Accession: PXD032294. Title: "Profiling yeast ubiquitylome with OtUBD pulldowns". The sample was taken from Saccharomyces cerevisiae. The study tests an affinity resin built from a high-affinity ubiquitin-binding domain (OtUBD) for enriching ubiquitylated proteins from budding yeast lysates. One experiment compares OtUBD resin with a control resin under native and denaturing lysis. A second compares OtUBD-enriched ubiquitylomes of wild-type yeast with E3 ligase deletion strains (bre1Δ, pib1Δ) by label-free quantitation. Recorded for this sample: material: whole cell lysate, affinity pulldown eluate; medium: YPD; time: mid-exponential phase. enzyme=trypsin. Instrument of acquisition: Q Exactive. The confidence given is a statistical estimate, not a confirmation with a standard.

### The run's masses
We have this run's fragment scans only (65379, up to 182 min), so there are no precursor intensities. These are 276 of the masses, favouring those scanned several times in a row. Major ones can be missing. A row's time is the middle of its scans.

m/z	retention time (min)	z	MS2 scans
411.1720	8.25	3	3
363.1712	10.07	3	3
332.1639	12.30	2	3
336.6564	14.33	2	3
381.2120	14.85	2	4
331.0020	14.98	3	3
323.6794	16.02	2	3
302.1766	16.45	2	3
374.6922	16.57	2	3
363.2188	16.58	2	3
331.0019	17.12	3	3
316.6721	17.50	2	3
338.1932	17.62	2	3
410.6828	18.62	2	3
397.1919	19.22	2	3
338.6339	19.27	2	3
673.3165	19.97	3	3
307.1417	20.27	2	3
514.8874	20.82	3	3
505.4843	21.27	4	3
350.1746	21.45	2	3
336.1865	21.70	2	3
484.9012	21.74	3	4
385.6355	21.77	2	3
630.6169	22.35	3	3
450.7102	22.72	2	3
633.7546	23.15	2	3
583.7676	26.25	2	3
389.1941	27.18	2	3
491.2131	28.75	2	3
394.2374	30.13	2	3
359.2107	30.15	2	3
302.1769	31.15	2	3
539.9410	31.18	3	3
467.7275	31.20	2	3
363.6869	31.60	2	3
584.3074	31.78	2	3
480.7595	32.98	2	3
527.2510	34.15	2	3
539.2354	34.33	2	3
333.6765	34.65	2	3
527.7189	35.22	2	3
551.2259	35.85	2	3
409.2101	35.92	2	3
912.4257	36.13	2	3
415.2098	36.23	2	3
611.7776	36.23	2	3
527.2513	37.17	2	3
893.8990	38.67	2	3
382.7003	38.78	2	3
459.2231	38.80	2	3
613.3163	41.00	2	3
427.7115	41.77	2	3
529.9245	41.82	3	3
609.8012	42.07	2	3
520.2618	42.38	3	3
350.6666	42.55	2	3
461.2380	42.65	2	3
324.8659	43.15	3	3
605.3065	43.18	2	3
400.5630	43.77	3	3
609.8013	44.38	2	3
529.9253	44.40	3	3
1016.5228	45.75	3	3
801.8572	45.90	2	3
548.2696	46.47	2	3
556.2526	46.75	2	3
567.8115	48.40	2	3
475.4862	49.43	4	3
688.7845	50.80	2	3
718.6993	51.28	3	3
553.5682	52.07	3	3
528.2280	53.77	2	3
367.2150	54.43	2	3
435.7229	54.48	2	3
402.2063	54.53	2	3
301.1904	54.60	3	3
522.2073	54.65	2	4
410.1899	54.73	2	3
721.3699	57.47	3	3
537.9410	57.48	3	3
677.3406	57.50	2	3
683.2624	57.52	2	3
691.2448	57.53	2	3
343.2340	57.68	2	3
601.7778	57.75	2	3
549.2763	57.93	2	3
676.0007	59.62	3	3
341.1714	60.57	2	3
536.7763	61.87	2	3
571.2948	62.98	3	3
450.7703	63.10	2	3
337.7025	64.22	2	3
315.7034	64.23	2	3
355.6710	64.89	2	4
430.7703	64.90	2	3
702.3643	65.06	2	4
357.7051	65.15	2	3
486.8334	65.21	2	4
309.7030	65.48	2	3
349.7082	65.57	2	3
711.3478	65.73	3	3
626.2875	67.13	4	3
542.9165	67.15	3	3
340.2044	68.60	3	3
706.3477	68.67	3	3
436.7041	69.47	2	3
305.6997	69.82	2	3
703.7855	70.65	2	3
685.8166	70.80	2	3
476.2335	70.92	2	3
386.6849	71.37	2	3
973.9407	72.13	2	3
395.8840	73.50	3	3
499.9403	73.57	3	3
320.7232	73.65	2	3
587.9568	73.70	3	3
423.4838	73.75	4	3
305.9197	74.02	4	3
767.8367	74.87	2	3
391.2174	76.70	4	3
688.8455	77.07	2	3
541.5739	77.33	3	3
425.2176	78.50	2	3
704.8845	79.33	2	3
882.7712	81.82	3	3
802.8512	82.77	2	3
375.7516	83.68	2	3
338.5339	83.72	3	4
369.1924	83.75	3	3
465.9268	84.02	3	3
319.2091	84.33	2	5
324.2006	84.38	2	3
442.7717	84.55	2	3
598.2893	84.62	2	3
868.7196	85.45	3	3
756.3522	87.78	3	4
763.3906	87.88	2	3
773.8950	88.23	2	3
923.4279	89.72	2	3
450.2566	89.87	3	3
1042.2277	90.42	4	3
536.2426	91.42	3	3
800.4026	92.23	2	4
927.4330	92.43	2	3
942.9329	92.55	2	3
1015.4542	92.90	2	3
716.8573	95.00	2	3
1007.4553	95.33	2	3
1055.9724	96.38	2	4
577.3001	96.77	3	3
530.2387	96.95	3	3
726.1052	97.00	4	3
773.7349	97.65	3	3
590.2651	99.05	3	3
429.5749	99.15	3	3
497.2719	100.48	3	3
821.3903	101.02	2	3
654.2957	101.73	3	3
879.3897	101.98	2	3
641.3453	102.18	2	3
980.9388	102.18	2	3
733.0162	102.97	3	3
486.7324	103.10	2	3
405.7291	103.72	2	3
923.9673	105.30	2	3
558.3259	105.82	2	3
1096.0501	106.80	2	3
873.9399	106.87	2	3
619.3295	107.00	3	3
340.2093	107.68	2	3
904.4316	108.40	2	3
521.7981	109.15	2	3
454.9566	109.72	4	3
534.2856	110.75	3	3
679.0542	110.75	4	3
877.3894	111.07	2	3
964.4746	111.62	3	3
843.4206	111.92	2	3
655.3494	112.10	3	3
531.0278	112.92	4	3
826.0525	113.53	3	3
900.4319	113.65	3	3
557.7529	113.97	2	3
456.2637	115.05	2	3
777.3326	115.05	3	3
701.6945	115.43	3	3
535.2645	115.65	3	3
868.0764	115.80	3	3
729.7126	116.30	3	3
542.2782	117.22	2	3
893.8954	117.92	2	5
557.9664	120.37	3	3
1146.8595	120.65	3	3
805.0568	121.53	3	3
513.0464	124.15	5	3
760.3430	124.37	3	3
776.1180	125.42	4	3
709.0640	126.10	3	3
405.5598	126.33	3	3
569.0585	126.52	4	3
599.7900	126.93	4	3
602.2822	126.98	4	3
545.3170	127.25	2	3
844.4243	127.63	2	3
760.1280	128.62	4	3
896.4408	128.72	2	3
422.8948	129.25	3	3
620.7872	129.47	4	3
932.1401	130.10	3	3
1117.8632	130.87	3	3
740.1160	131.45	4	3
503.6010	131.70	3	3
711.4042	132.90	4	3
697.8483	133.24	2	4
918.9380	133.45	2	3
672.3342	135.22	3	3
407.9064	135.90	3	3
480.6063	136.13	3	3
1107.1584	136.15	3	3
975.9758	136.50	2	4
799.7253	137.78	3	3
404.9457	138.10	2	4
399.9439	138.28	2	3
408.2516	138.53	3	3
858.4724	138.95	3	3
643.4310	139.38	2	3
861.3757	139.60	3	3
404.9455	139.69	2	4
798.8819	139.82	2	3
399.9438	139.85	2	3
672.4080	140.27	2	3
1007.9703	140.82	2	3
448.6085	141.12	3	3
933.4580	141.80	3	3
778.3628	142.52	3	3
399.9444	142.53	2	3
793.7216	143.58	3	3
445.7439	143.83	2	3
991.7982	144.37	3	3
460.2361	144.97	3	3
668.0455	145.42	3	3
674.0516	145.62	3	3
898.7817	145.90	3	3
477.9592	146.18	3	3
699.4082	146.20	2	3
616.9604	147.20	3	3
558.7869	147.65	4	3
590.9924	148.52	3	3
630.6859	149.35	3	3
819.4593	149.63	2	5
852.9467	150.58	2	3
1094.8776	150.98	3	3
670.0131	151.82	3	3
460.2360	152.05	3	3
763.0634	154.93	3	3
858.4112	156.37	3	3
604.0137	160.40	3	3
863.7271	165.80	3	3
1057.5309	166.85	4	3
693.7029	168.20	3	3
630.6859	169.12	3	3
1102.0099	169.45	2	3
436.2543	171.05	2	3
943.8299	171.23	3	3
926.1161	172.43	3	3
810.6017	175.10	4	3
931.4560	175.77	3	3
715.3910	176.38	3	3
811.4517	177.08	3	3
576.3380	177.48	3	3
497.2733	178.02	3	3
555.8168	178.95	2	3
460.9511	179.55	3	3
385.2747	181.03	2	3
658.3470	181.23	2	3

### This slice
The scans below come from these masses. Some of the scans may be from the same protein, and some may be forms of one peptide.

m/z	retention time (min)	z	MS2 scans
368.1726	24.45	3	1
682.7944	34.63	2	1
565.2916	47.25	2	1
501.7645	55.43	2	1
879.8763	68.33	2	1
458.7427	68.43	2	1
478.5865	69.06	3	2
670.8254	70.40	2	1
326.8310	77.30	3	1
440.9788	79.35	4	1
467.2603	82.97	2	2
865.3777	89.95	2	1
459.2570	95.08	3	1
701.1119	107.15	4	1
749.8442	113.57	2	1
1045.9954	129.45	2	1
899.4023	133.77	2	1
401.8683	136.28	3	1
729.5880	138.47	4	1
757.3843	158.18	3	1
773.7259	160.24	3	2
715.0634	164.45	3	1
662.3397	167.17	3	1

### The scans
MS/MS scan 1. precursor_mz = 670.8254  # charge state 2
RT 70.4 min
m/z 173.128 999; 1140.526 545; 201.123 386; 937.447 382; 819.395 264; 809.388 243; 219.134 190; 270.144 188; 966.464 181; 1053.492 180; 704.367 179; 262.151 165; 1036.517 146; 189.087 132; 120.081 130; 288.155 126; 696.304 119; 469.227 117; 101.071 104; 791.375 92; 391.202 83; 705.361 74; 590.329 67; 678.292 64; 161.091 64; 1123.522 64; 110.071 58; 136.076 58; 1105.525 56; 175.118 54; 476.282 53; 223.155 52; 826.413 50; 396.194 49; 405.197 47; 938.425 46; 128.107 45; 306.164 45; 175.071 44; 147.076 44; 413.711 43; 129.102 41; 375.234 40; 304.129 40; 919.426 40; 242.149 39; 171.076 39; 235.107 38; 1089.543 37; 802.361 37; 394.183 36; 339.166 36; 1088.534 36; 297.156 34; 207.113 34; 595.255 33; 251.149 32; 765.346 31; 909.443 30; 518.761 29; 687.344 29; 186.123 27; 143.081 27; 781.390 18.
Assigned peaks: {"175.118": "y1", "262.151": "y2", "375.234": "y3", "476.282": "y4", "590.329": "y5", "704.367": "y6", "819.395": "y7", "966.464": "y8", "1053.492": "y9", "1140.526": "y10", "201.123": "b2", "288.155": "b3", "687.344": "y6-NH3", "802.361": "y7-NH3", "270.144": "b3-H2O", "173.128": "a2", "147.076": "internal-SS-CO", "175.071": "internal-SS", "207.113": "internal-SF-CO", "235.107": "internal-SF", "120.081": "immonium F"}
Candidate: SISSFDNNTISR - secure

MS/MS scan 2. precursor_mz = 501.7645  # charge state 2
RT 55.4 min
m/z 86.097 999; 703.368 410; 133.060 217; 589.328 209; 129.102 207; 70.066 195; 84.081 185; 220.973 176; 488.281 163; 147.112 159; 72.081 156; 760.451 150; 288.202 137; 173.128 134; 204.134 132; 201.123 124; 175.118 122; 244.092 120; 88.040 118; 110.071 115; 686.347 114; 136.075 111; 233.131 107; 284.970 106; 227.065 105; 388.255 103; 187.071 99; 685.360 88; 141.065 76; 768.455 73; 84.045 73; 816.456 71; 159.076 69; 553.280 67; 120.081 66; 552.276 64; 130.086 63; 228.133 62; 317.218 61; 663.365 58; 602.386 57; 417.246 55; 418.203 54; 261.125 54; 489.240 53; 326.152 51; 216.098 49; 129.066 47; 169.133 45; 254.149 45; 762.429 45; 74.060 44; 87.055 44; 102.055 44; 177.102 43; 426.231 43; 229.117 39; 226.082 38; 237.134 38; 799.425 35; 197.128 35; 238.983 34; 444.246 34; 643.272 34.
Assigned peaks: {"175.118": "y1", "288.202": "y2", "417.246": "y3", "488.281": "y4", "589.328": "y5", "703.368": "y6", "816.456": "y7", "187.071": "b2", "685.360": "y6-H2O", "686.347": "y6-NH3", "799.425": "y7-NH3", "159.076": "a2", "74.060": "immonium T", "84.045": "immonium E-H2O", "86.097": "immonium L/I", "87.055": "immonium N", "88.040": "immonium D", "102.055": "immonium E"}
Candidate: ADINTAEIR - secure
Further peaks fit a co-eluting peptide: DQGTTIAIGK (2+), giving y1 147.112, y2 204.134, b2 244.092, y3 317.218, y4 388.255, y6 602.386, y8 760.451

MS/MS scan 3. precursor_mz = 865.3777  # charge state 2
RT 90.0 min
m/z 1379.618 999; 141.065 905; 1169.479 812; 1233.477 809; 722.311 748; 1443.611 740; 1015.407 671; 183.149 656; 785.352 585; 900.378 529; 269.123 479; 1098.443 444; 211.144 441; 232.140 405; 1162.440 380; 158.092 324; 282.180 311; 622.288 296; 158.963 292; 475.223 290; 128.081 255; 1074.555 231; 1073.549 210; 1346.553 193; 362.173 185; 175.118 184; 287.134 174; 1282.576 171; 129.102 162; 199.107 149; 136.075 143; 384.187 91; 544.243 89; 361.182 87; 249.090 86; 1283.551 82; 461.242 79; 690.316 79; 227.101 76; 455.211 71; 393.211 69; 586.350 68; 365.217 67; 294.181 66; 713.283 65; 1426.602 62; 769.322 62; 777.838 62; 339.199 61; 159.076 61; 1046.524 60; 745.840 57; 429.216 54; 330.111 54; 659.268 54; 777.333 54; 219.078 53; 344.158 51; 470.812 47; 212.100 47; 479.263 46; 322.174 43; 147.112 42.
Assigned peaks: {"175.118": "y1", "232.140": "y2", "361.182": "y3", "475.223": "y4", "622.288": "y5", "785.352": "y6", "900.378": "y7", "1015.407": "y8", "1162.440": "y9", "1233.477": "y10", "1346.553": "y11", "1443.611": "y12", "722.311": "y12^2", "159.076": "b2", "287.134": "b3", "384.187": "b4", "158.092": "y1-NH3", "344.158": "y3-NH3", "1098.443": "y9-CH4SO", "1169.479": "y10-CH4SO", "1379.618": "y12-CH4SO", "1426.602": "y12-NH3", "690.316": "y12-CH4SO^2", "777.333": "y13-H2O^2", "141.065": "b2-H2O", "269.123": "b3-H2O", "479.263": "b5-H2O", "183.149": "internal-PL-CO", "211.144": "internal-PL", "219.078": "internal-AM(ox)", "282.180": "internal-PLA", "339.199": "internal-QPL", "429.216": "internal-PLAM(ox)", "544.243": "internal-PLAM(ox)D", "659.268": "internal-PLAM(ox)DD", "136.075": "immonium Y", "777.838": "y13-H2O^2 iso1"}
Candidate: GTQPLAM(ox)DDYFNEGR - secure

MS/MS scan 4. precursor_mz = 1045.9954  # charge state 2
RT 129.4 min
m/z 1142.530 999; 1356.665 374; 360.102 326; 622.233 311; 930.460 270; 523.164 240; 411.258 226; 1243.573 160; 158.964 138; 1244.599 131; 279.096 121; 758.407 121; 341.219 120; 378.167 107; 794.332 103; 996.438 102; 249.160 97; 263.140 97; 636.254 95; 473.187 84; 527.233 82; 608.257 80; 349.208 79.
Assigned peaks: {"1356.665": "y10", "636.254": "b5", "608.257": "a5"}
Candidate: MLELC(mmts)VC(mmts)WARQKVTYR - uncertain

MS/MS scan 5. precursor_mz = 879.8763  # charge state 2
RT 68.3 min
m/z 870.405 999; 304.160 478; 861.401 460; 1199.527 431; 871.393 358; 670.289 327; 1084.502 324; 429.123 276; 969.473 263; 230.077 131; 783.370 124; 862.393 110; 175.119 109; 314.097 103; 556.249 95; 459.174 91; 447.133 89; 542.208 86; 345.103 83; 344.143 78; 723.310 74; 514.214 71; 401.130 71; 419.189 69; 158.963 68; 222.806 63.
Assigned peaks: {"175.119": "y1", "304.160": "y2", "419.189": "y3", "556.249": "y4", "670.289": "y5", "783.370": "y6", "870.405": "y7", "969.473": "y8", "1084.502": "y9", "1199.527": "y10", "447.133": "b4", "314.097": "b3-H2O", "429.123": "b4-H2O", "542.208": "b5-H2O", "344.143": "internal-DDL", "459.174": "internal-DDLD"}
Candidate: ESDDLDDVSLNHDER - secure

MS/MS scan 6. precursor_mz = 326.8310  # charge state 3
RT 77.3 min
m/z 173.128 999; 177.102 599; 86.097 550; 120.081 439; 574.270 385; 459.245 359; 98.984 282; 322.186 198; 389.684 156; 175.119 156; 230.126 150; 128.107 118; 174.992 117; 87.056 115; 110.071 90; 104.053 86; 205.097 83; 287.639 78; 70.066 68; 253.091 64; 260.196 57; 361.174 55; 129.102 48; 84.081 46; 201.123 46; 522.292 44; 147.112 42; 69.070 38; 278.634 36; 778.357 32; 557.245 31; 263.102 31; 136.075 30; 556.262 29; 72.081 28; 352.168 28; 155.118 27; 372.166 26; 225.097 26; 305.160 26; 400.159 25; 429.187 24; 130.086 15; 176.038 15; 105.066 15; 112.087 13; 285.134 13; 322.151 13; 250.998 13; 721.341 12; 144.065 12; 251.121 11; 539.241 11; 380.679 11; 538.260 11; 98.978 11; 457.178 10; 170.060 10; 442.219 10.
Assigned peaks: {"175.119": "y1", "322.186": "y2", "459.245": "y3", "230.126": "y3^2", "574.270": "y4", "287.639": "y4^2", "721.341": "y5", "361.174": "y5^2", "778.357": "y6", "389.684": "y6^2", "201.123": "b2", "305.160": "y2-NH3", "442.219": "y3-NH3", "556.262": "y4-H2O", "557.245": "y4-NH3", "278.634": "y4-H2O^2", "352.168": "y5-H2O^2", "380.679": "y6-H2O^2", "173.128": "a2", "177.102": "internal-GF-CO", "205.097": "internal-GF", "225.097": "internal-DH-CO", "253.091": "internal-DH", "263.102": "internal-FD", "285.134": "internal-HF", "400.159": "internal-FDH", "457.178": "internal-GFDH", "86.097": "immonium L/I", "110.071": "immonium H", "112.087": "immonium R-NH3", "120.081": "immonium F"}
Candidate: SIGFDHFR - secure

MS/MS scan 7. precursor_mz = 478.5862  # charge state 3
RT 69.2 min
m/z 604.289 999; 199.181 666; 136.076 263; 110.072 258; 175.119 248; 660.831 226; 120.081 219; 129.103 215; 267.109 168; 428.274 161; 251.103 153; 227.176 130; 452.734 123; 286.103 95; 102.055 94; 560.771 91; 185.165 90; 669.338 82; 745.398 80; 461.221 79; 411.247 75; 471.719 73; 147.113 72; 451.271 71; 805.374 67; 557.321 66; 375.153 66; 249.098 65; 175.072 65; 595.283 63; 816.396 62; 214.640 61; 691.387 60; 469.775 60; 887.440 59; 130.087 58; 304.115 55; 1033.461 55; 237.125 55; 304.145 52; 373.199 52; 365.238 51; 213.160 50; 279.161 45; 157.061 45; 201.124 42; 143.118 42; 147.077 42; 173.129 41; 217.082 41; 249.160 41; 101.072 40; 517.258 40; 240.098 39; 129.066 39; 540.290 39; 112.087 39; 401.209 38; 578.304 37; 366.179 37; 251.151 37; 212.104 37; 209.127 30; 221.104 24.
Assigned peaks: {"175.119": "y1", "428.274": "y3", "214.640": "y3^2", "557.321": "y4", "279.161": "y4^2", "452.734": "y7^2", "517.258": "y8^2", "560.771": "y9^2", "604.289": "y10^2", "660.831": "y11^2", "227.176": "b2", "411.247": "y3-NH3", "540.290": "y4-NH3", "669.338": "y5-NH3", "816.396": "y6-NH3", "887.440": "y7-NH3", "595.283": "y10-H2O^2", "199.181": "a2", "147.077": "internal-SS-CO", "157.061": "internal-SS-H2O", "173.129": "internal-IS-CO", "175.072": "internal-SS", "201.124": "internal-IS", "217.082": "internal-SE", "286.103": "internal-SSE-H2O", "304.115": "internal-SSE", "375.153": "internal-SSEA", "102.055": "immonium E", "112.087": "immonium R-NH3", "120.081": "immonium F"}
Candidate: IISSEAFEEPRR - secure

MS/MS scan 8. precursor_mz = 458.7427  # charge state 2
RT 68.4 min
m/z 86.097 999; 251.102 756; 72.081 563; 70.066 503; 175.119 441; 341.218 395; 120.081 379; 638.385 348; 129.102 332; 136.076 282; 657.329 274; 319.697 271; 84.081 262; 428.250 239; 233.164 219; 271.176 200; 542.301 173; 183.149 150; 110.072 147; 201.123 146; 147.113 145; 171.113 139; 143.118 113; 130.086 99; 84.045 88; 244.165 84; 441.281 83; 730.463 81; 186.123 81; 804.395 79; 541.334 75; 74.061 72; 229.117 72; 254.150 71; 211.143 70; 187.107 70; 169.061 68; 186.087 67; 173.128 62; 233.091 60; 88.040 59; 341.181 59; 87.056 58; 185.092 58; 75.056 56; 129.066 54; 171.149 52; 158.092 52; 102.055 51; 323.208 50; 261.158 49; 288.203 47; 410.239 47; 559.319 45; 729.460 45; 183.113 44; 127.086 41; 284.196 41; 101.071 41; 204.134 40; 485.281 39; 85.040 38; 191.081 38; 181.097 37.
Assigned peaks: {"147.113": "y1", "244.165": "y2", "341.218": "y3", "428.250": "y4", "541.334": "y5", "638.385": "y6", "319.697": "y6^2", "129.102": "y1-H2O", "130.086": "y1-NH3", "323.208": "y3-H2O", "410.239": "y4-H2O", "88.040": "a1", "251.102": "a2", "173.128": "internal-LS-CO", "183.113": "internal-LS-H2O", "183.149": "internal-PL-CO", "185.092": "internal-SP", "201.123": "internal-LS", "211.143": "internal-PL", "70.066": "immonium P", "84.081": "immonium K-NH3", "86.097": "immonium L/I", "136.076": "immonium Y"}
Candidate: DYPLSPPK - secure

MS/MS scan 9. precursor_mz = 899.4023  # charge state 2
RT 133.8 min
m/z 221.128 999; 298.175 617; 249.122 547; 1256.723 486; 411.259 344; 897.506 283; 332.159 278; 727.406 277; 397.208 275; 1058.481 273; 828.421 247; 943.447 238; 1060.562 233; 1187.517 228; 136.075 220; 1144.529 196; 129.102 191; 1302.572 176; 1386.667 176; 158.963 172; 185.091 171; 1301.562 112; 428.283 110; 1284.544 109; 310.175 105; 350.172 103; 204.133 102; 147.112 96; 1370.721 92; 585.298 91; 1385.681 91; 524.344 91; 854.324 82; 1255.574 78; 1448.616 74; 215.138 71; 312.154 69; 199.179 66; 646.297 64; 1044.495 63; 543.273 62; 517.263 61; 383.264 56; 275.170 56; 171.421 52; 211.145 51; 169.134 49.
Assigned peaks: {"147.112": "y1", "310.175": "y2", "397.208": "y3", "828.421": "y7", "943.447": "y8", "1058.481": "y9", "1187.517": "y10", "1301.562": "y11", "1448.616": "y12", "249.122": "b2", "350.172": "b3", "129.102": "y1-H2O", "1284.544": "y11-NH3", "332.159": "b3-H2O", "221.128": "a2", "136.075": "immonium Y", "1302.572": "y11 iso1"}
Candidate: TFTFNEDN(deam)GNFLSYK - secure

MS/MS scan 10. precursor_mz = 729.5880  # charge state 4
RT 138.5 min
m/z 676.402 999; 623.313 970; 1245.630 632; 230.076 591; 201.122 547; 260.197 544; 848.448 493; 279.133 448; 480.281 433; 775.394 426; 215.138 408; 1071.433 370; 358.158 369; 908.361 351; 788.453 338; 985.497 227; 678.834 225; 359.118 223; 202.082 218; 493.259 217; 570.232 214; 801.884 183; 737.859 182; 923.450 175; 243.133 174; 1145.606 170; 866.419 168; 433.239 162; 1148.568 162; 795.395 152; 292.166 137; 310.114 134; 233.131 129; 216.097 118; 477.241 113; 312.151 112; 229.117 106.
Assigned peaks: {"260.197": "y2", "480.281": "y4", "676.402": "y6", "848.448": "y8", "985.497": "y9", "493.259": "y9^2", "1148.568": "y10", "1245.630": "y11", "623.313": "y11^2", "801.884": "y14^2", "866.419": "y15^2", "230.076": "b2", "359.118": "b3", "908.361": "b7", "1071.433": "b8", "678.834": "y12-H2O^2", "202.082": "a2", "201.122": "internal-DI-CO", "215.138": "internal-LE-CO", "229.117": "internal-DI", "243.133": "internal-LE", "292.166": "internal-YK", "310.114": "internal-HGD", "358.158": "internal-LED", "570.232": "internal-PYHGD"}
Candidate: NDEEYKEYLEDIEPYHGDPVGYLK - secure

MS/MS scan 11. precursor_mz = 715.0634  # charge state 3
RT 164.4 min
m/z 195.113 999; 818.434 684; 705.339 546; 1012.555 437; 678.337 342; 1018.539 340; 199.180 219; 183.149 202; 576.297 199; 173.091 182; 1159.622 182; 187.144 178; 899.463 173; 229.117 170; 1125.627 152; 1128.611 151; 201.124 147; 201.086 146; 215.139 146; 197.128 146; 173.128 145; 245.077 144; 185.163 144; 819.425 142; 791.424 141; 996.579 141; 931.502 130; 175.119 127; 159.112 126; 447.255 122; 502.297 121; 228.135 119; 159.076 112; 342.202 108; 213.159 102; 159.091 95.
Assigned peaks: {"447.255": "y5", "576.297": "y6", "705.339": "y7", "931.502": "y9", "1018.539": "y10", "213.159": "b2", "342.202": "b6^2", "899.463": "b8", "1012.555": "b9", "1125.627": "b10", "185.163": "a2", "159.076": "internal-GT", "173.091": "internal-EA-CO", "173.128": "internal-LS-CO", "201.086": "internal-EA", "201.124": "internal-LS", "228.135": "internal-LN"}
Candidate: VLNMKPSEILSLIEEAAGTK - secure

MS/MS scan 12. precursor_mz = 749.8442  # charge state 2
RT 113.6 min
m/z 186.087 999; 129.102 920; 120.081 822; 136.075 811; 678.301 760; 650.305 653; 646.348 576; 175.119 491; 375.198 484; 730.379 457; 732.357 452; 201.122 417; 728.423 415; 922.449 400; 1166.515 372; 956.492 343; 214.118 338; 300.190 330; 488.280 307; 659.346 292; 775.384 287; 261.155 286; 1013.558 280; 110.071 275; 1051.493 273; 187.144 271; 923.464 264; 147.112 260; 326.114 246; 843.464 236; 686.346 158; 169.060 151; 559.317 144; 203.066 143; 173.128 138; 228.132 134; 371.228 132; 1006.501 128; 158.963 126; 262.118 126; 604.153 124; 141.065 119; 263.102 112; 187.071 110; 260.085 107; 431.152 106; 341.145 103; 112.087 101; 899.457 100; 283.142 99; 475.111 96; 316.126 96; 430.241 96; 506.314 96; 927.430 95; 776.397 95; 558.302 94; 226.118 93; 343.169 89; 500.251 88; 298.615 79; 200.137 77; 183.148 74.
Assigned peaks: {"147.112": "y1", "261.155": "y2", "375.198": "y3", "488.280": "y4", "559.317": "y5", "646.348": "y6", "775.384": "y7", "922.449": "y8", "1051.493": "y9", "1166.515": "y10", "186.087": "b2", "129.102": "y1-H2O", "169.060": "b2-NH3", "316.126": "b3-NH3", "431.152": "b4-NH3", "120.081": "immonium F"}
Candidate: ANFDEFESALNNK - secure

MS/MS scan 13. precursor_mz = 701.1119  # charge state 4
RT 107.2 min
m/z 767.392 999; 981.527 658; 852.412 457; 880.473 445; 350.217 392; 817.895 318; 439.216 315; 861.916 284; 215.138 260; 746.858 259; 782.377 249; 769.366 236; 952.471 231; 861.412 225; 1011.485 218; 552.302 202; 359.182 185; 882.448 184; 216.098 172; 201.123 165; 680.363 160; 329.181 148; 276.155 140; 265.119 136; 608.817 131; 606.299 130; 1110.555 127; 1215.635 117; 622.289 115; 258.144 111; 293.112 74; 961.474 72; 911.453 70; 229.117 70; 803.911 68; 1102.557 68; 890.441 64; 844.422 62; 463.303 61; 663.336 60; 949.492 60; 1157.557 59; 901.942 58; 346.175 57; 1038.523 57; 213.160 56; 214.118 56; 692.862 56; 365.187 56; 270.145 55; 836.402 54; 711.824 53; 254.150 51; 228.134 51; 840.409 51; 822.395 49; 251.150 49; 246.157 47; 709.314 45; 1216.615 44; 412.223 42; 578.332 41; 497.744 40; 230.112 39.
Assigned peaks: {"276.155": "y2", "439.216": "y3", "552.302": "y4", "680.363": "y5", "767.392": "y6", "880.473": "y7", "981.527": "y8", "213.160": "b2", "350.217": "b3", "463.303": "b4", "578.332": "b5", "949.492": "b8", "746.858": "b13^2", "782.377": "b14^2", "817.895": "b15^2", "861.412": "b16^2", "961.474": "b18^2", "258.144": "y2-H2O", "663.336": "y5-NH3", "852.412": "b16-H2O^2", "901.942": "b17-H2O^2", "952.471": "b18-H2O^2", "201.123": "internal-VT", "215.138": "internal-TL", "216.098": "internal-SQ", "229.117": "internal-ID", "230.112": "internal-AAS", "251.150": "internal-LH", "265.119": "internal-YE-CO", "293.112": "internal-YE", "329.181": "internal-LSQ", "861.916": "b16^2 iso1"}
Candidate: VLHIDKQDHYGGEAASVTLSQLYEK - probable

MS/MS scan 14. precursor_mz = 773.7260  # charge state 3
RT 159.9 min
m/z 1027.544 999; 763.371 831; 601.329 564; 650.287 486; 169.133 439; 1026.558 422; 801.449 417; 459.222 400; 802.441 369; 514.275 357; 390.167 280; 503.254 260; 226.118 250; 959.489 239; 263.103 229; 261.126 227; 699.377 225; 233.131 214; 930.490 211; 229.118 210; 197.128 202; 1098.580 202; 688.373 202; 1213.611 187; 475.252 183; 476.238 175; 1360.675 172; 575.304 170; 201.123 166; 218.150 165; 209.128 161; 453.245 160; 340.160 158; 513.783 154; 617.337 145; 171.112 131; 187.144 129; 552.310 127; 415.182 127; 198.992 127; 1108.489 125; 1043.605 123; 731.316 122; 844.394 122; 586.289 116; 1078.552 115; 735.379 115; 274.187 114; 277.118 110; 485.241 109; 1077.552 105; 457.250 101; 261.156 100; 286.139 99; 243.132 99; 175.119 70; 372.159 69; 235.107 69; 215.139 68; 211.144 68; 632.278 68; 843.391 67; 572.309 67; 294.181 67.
Assigned peaks: {"175.119": "y1", "274.187": "y2", "601.329": "y5", "801.449": "y7", "930.490": "y8", "1077.552": "y9", "1108.489": "b10-H2O", "1078.552": "y9 iso1"}
Candidate: NDLVHC(mmts)PSITLFESIPTEVR picked at isotope +3 - favoured

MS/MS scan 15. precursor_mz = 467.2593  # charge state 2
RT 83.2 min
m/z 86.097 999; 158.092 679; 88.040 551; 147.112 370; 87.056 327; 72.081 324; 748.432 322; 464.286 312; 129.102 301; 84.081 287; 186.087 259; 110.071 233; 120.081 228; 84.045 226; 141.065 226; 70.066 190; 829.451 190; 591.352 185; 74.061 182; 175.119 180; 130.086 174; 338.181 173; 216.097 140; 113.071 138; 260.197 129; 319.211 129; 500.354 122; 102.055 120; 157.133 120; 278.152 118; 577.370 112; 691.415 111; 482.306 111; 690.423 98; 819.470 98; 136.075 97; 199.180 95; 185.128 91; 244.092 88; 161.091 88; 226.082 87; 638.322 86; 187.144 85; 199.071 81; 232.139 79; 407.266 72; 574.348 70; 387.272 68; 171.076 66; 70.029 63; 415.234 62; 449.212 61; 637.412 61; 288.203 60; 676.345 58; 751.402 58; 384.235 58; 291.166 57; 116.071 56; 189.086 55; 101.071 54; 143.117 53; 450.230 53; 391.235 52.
Assigned peaks: {"147.112": "y1", "260.197": "y2", "407.266": "y3", "464.286": "y4", "577.370": "y5", "691.415": "y6", "748.432": "y7", "819.470": "y8", "186.087": "b2", "129.102": "y1-H2O", "130.086": "y1-NH3", "226.082": "b3-NH3", "87.056": "a1", "158.092": "a2", "84.081": "immonium K-NH3", "86.097": "immonium L/I", "120.081": "immonium F"}
Candidate: NAGNIGFLK - secure

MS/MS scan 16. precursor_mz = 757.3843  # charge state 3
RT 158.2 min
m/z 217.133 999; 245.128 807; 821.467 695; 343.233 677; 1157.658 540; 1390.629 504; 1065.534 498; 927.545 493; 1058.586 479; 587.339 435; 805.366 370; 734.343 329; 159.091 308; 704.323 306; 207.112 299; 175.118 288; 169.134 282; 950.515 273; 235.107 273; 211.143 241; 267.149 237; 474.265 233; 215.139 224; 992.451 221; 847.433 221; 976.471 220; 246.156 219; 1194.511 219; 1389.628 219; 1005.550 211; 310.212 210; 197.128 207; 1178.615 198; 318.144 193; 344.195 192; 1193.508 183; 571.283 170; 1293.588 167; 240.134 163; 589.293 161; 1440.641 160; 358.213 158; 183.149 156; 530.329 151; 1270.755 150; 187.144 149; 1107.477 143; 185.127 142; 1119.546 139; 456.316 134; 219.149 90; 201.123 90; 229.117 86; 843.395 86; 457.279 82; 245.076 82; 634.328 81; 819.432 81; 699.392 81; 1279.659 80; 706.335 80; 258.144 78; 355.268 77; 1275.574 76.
Assigned peaks: {"343.233": "y3", "456.316": "y4", "358.213": "y6^2", "571.283": "b5", "734.343": "b6", "847.433": "b7", "976.471": "b8", "819.432": "a7"}
Candidate: RGIDEYLENDSFLQMIPVK picked at isotope +3 - outside chance; RGIDEYLEN(deam)DSFLQMIPVK picked at isotope +2 - outside chance; RGIDEYLENDSFLQ(deam)MIPVK picked at isotope +2 - outside chance
A deamidated peptide is hard to tell from a heavier isotope of the unmodified one.

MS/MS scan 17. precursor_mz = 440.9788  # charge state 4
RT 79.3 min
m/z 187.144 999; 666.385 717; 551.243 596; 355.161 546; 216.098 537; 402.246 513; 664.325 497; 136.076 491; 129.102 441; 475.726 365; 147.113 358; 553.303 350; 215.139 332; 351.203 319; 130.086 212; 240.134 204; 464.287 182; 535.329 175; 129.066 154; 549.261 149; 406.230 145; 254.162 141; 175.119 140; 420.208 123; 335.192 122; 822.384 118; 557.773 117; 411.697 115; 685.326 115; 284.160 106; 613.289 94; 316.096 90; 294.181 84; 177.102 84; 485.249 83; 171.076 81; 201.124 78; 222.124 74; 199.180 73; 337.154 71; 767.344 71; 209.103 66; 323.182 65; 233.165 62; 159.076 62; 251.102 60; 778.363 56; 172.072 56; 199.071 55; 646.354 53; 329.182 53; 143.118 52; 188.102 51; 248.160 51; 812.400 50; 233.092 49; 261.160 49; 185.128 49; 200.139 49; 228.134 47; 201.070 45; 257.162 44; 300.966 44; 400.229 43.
Assigned peaks: {"147.113": "y1", "294.181": "y2", "351.203": "y3", "464.287": "y4", "535.329": "y5", "254.162": "b2", "485.249": "b5", "685.326": "b7", "822.384": "b8", "411.697": "b8^2", "475.726": "b9^2", "549.261": "b10^2", "613.289": "b11^2", "129.102": "y1-H2O", "130.086": "y1-NH3", "646.354": "y6-NH3", "323.182": "b3-H2O"}
Candidate: RPSSGEAHQFQALGFK picked at isotope +1 - secure

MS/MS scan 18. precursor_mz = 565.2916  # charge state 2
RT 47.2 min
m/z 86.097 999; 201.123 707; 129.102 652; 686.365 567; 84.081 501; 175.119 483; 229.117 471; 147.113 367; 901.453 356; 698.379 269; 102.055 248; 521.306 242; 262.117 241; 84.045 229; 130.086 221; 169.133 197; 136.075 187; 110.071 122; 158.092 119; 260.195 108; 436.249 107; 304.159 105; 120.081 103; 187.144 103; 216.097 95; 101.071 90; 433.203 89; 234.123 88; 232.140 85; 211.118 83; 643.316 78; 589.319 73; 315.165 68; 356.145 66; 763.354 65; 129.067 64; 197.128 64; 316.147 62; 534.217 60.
Assigned peaks: {"147.113": "y1", "260.195": "y2", "589.319": "y5", "686.365": "y6", "901.453": "y8", "229.117": "b2", "316.147": "b3", "129.102": "y1-H2O", "130.086": "y1-NH3", "201.123": "a2", "216.097": "internal-SQ", "356.145": "internal-PEE", "84.045": "immonium E-H2O", "84.081": "immonium K-NH3", "86.097": "immonium L/I", "101.071": "immonium Q", "102.055": "immonium E"}
Candidate: VESQPEEALK - secure

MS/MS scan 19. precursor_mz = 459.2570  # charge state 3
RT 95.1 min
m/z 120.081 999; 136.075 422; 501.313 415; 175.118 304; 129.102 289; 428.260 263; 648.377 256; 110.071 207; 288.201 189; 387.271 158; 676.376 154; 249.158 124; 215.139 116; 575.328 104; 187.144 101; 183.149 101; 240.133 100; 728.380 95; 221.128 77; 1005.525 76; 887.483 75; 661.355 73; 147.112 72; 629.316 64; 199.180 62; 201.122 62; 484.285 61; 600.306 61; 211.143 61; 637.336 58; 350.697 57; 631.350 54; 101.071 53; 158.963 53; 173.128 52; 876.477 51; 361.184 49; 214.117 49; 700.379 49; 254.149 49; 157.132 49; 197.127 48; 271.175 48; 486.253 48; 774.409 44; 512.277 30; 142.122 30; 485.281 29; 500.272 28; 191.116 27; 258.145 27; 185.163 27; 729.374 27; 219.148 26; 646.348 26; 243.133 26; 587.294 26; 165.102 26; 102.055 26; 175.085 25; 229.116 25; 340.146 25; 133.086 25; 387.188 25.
Assigned peaks: {"175.118": "y1", "288.201": "y2", "387.271": "y3", "501.313": "y4", "648.377": "y5", "876.477": "y7", "1005.525": "y8", "243.133": "b2", "500.272": "b4", "629.316": "b5", "728.380": "b6", "271.175": "y2-NH3", "484.285": "y4-NH3", "631.350": "y5-NH3", "215.139": "a2", "201.122": "internal-EV-CO", "214.117": "internal-NV", "229.116": "internal-EV", "240.133": "internal-EK-H2O", "258.145": "internal-EK", "361.184": "internal-VFN", "387.188": "internal-EKE", "486.253": "internal-KEEV", "102.055": "immonium E", "120.081": "immonium F"}
Candidate: IEKEEVFNVIR - secure

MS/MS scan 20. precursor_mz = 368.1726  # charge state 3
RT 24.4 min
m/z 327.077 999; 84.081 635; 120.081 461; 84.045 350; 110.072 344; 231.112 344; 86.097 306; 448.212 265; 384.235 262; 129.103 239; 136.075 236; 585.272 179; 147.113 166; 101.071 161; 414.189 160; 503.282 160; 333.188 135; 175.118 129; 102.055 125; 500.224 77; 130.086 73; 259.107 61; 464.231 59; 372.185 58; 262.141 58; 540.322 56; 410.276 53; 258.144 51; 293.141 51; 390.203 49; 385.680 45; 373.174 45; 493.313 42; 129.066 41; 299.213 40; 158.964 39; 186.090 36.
Assigned peaks: {"175.118": "y1", "333.188": "y3", "448.212": "y4", "585.272": "y5", "293.141": "y5^2", "385.680": "y7^2", "414.189": "y8^2", "259.107": "b2-NH3", "500.224": "b5-H2O", "101.071": "a1", "84.045": "immonium Q-NH3", "110.072": "immonium H", "120.081": "immonium F"}
Candidate: QFGGQHDASR - secure

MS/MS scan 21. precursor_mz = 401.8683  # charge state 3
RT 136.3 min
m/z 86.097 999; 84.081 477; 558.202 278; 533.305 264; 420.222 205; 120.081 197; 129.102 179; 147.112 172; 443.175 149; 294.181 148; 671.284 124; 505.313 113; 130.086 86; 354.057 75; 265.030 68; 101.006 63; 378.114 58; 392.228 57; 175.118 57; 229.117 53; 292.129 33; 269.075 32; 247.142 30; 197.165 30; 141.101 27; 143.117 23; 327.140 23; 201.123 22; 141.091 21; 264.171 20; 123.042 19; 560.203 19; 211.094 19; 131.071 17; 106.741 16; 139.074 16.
Assigned peaks: {"147.112": "y1", "294.181": "y2", "443.175": "y3", "558.202": "y4", "671.284": "y5", "420.222": "b4", "533.305": "b5", "129.102": "y1-H2O", "130.086": "y1-NH3", "327.140": "y5-H2O^2", "264.171": "a2", "392.228": "a4", "505.313": "a5", "201.123": "internal-LD-CO", "229.117": "internal-LD", "265.030": "internal-DC(mmts)", "292.129": "internal-YAG", "378.114": "internal-LDC(mmts)", "84.081": "immonium K-NH3", "86.097": "immonium L/I", "120.081": "immonium F"}
Candidate: KYAGILDC(mmts)FK - secure

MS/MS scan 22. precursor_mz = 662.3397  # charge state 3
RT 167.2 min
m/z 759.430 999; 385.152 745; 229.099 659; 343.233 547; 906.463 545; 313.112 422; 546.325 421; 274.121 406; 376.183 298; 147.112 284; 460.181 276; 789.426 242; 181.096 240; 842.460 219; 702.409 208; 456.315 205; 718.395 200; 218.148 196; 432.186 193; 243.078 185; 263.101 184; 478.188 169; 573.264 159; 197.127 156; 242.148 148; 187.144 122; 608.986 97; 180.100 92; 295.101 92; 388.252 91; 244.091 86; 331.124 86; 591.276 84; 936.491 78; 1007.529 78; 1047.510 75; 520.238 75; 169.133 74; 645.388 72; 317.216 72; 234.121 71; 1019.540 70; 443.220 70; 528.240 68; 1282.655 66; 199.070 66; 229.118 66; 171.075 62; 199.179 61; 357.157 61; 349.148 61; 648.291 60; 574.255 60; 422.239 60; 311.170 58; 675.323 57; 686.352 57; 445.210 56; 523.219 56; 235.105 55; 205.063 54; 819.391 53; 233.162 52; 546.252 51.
Assigned peaks: {"147.112": "y1", "218.148": "y2", "317.216": "y3", "388.252": "y4", "546.325": "y6", "645.388": "y7", "702.409": "y8", "759.430": "y9", "906.463": "y10", "1019.540": "y11", "331.124": "b3", "478.188": "b4", "591.276": "b5", "199.070": "b2-H2O", "313.112": "b3-H2O", "460.181": "b4-H2O", "573.264": "b5-H2O", "686.352": "b6-H2O", "242.148": "internal-AAV", "349.148": "internal-SNF", "376.183": "internal-IDF", "523.219": "internal-DFLM(ox)"}
Candidate: ESNFLIDFLM(ox)GGVSAAVAK - secure

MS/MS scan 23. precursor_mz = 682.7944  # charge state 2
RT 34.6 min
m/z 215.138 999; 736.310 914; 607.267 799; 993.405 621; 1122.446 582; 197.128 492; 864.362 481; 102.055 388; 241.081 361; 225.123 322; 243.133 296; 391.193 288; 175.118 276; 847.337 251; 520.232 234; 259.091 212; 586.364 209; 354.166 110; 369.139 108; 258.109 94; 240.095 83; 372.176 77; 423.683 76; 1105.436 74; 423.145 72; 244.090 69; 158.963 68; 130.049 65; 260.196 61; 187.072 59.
Assigned peaks: {"175.118": "y1", "391.193": "y3", "520.232": "y4", "607.267": "y5", "736.310": "y6", "864.362": "y7", "993.405": "y8", "1122.446": "y9", "243.133": "b2", "372.176": "b3", "847.337": "y7-NH3", "423.683": "y7-H2O^2", "1105.436": "y9-NH3", "225.123": "b2-H2O", "354.166": "b3-H2O", "102.055": "a1", "215.138": "a2", "240.095": "internal-EQ-H2O", "241.081": "internal-EE-H2O", "258.109": "internal-EQ", "259.091": "internal-EE"}
Candidate: ELEEQESESER - secure

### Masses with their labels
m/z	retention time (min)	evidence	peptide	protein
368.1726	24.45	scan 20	QFGGQHDASR	ARG8
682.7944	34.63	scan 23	ELEEQESESER	SMC2
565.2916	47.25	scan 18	VESQPEEALK	YRF1-5 (or a close relative)
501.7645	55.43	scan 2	ADINTAEIR	YOS9
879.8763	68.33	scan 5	ESDDLDDVSLNHDER	GRH1
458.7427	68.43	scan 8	DYPLSPPK	UBC7
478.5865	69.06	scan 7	IISSEAFEEPRR	VID27
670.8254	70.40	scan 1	SISSFDNNTISR	UTP10
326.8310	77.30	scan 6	SIGFDHFR	CAF16
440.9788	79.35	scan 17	RPSSGEAHQFQALGFK picked at isotope +1	GRH1
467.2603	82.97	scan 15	NAGNIGFLK	VID27
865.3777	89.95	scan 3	GTQPLAM(ox)DDYFNEGR	GRH1
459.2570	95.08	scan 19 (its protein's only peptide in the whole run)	IEKEEVFNVIR	NST1 (rests on one peptide)
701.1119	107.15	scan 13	VLHIDKQDHYGGEAASVTLSQLYEK	GDI1
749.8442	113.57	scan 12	ANFDEFESALNNK	YRF1-5 (or a close relative)
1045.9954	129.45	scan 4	MLELC(mmts)VC(mmts)WARQKVTYR (uncertain)	a variant or close relative of YRF1-5, if the peptide is right
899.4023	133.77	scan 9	TFTFNEDN(deam)GNFLSYK	YOS9
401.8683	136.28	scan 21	KYAGILDC(mmts)FK	PET9
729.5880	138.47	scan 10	NDEEYKEYLEDIEPYHGDPVGYLK	YRF1-5 (or a close relative)
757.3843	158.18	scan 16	RGIDEYLENDSFLQMIPVK picked at isotope +3 (only a guess)	YRF1-5 (or a close relative), if the peptide is right
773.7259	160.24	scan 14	NDLVHC(mmts)PSITLFESIPTEVR picked at isotope +3 (uncertain)	YRF1-5 (or a close relative), if the peptide is right
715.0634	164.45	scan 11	VLNMKPSEILSLIEEAAGTK	SMC2
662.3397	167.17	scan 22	ESNFLIDFLM(ox)GGVSAAVAK	PET9

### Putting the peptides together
- Scans 2 and 9: 2 peptides of Protein OS-9 homolog (YOS9, Q99220). These scans cover residues 382-396 and 415-423 of its 542 residues.
- Scans 3, 5 and 17: 3 peptides of GRASP65 homolog protein 1 (GRH1, Q04410). These scans cover residues 147-177 and 332-346 of its 372 residues.
- Scans 7 and 15: 2 peptides of Vacuolar import and degradation protein 27 (VID27, P40157). These scans cover residues 403-414 and 641-649 of its 782 residues.
- Scans 10, 12 and 18: 3 peptides of Y' element ATP-dependent helicase protein 1 copy 5 (YRF1-5, P0CX21). These scans cover residues 12-24, 1022-1031 and 1523-1546 of its 1796 residues. Each could also come from a close relative. Scans 4, 14 and 16 may belong here too.
- Scans 11 and 23: 2 peptides of Structural maintenance of chromosomes protein 2 (SMC2, P38989). These scans cover residues 153-172 and 806-816 of its 1170 residues.
- Scans 21 and 22: 2 peptides of ADP,ATP carrier protein 2 (PET9, P18239). These scans cover residues 20-38 and 66-75 of its 318 residues.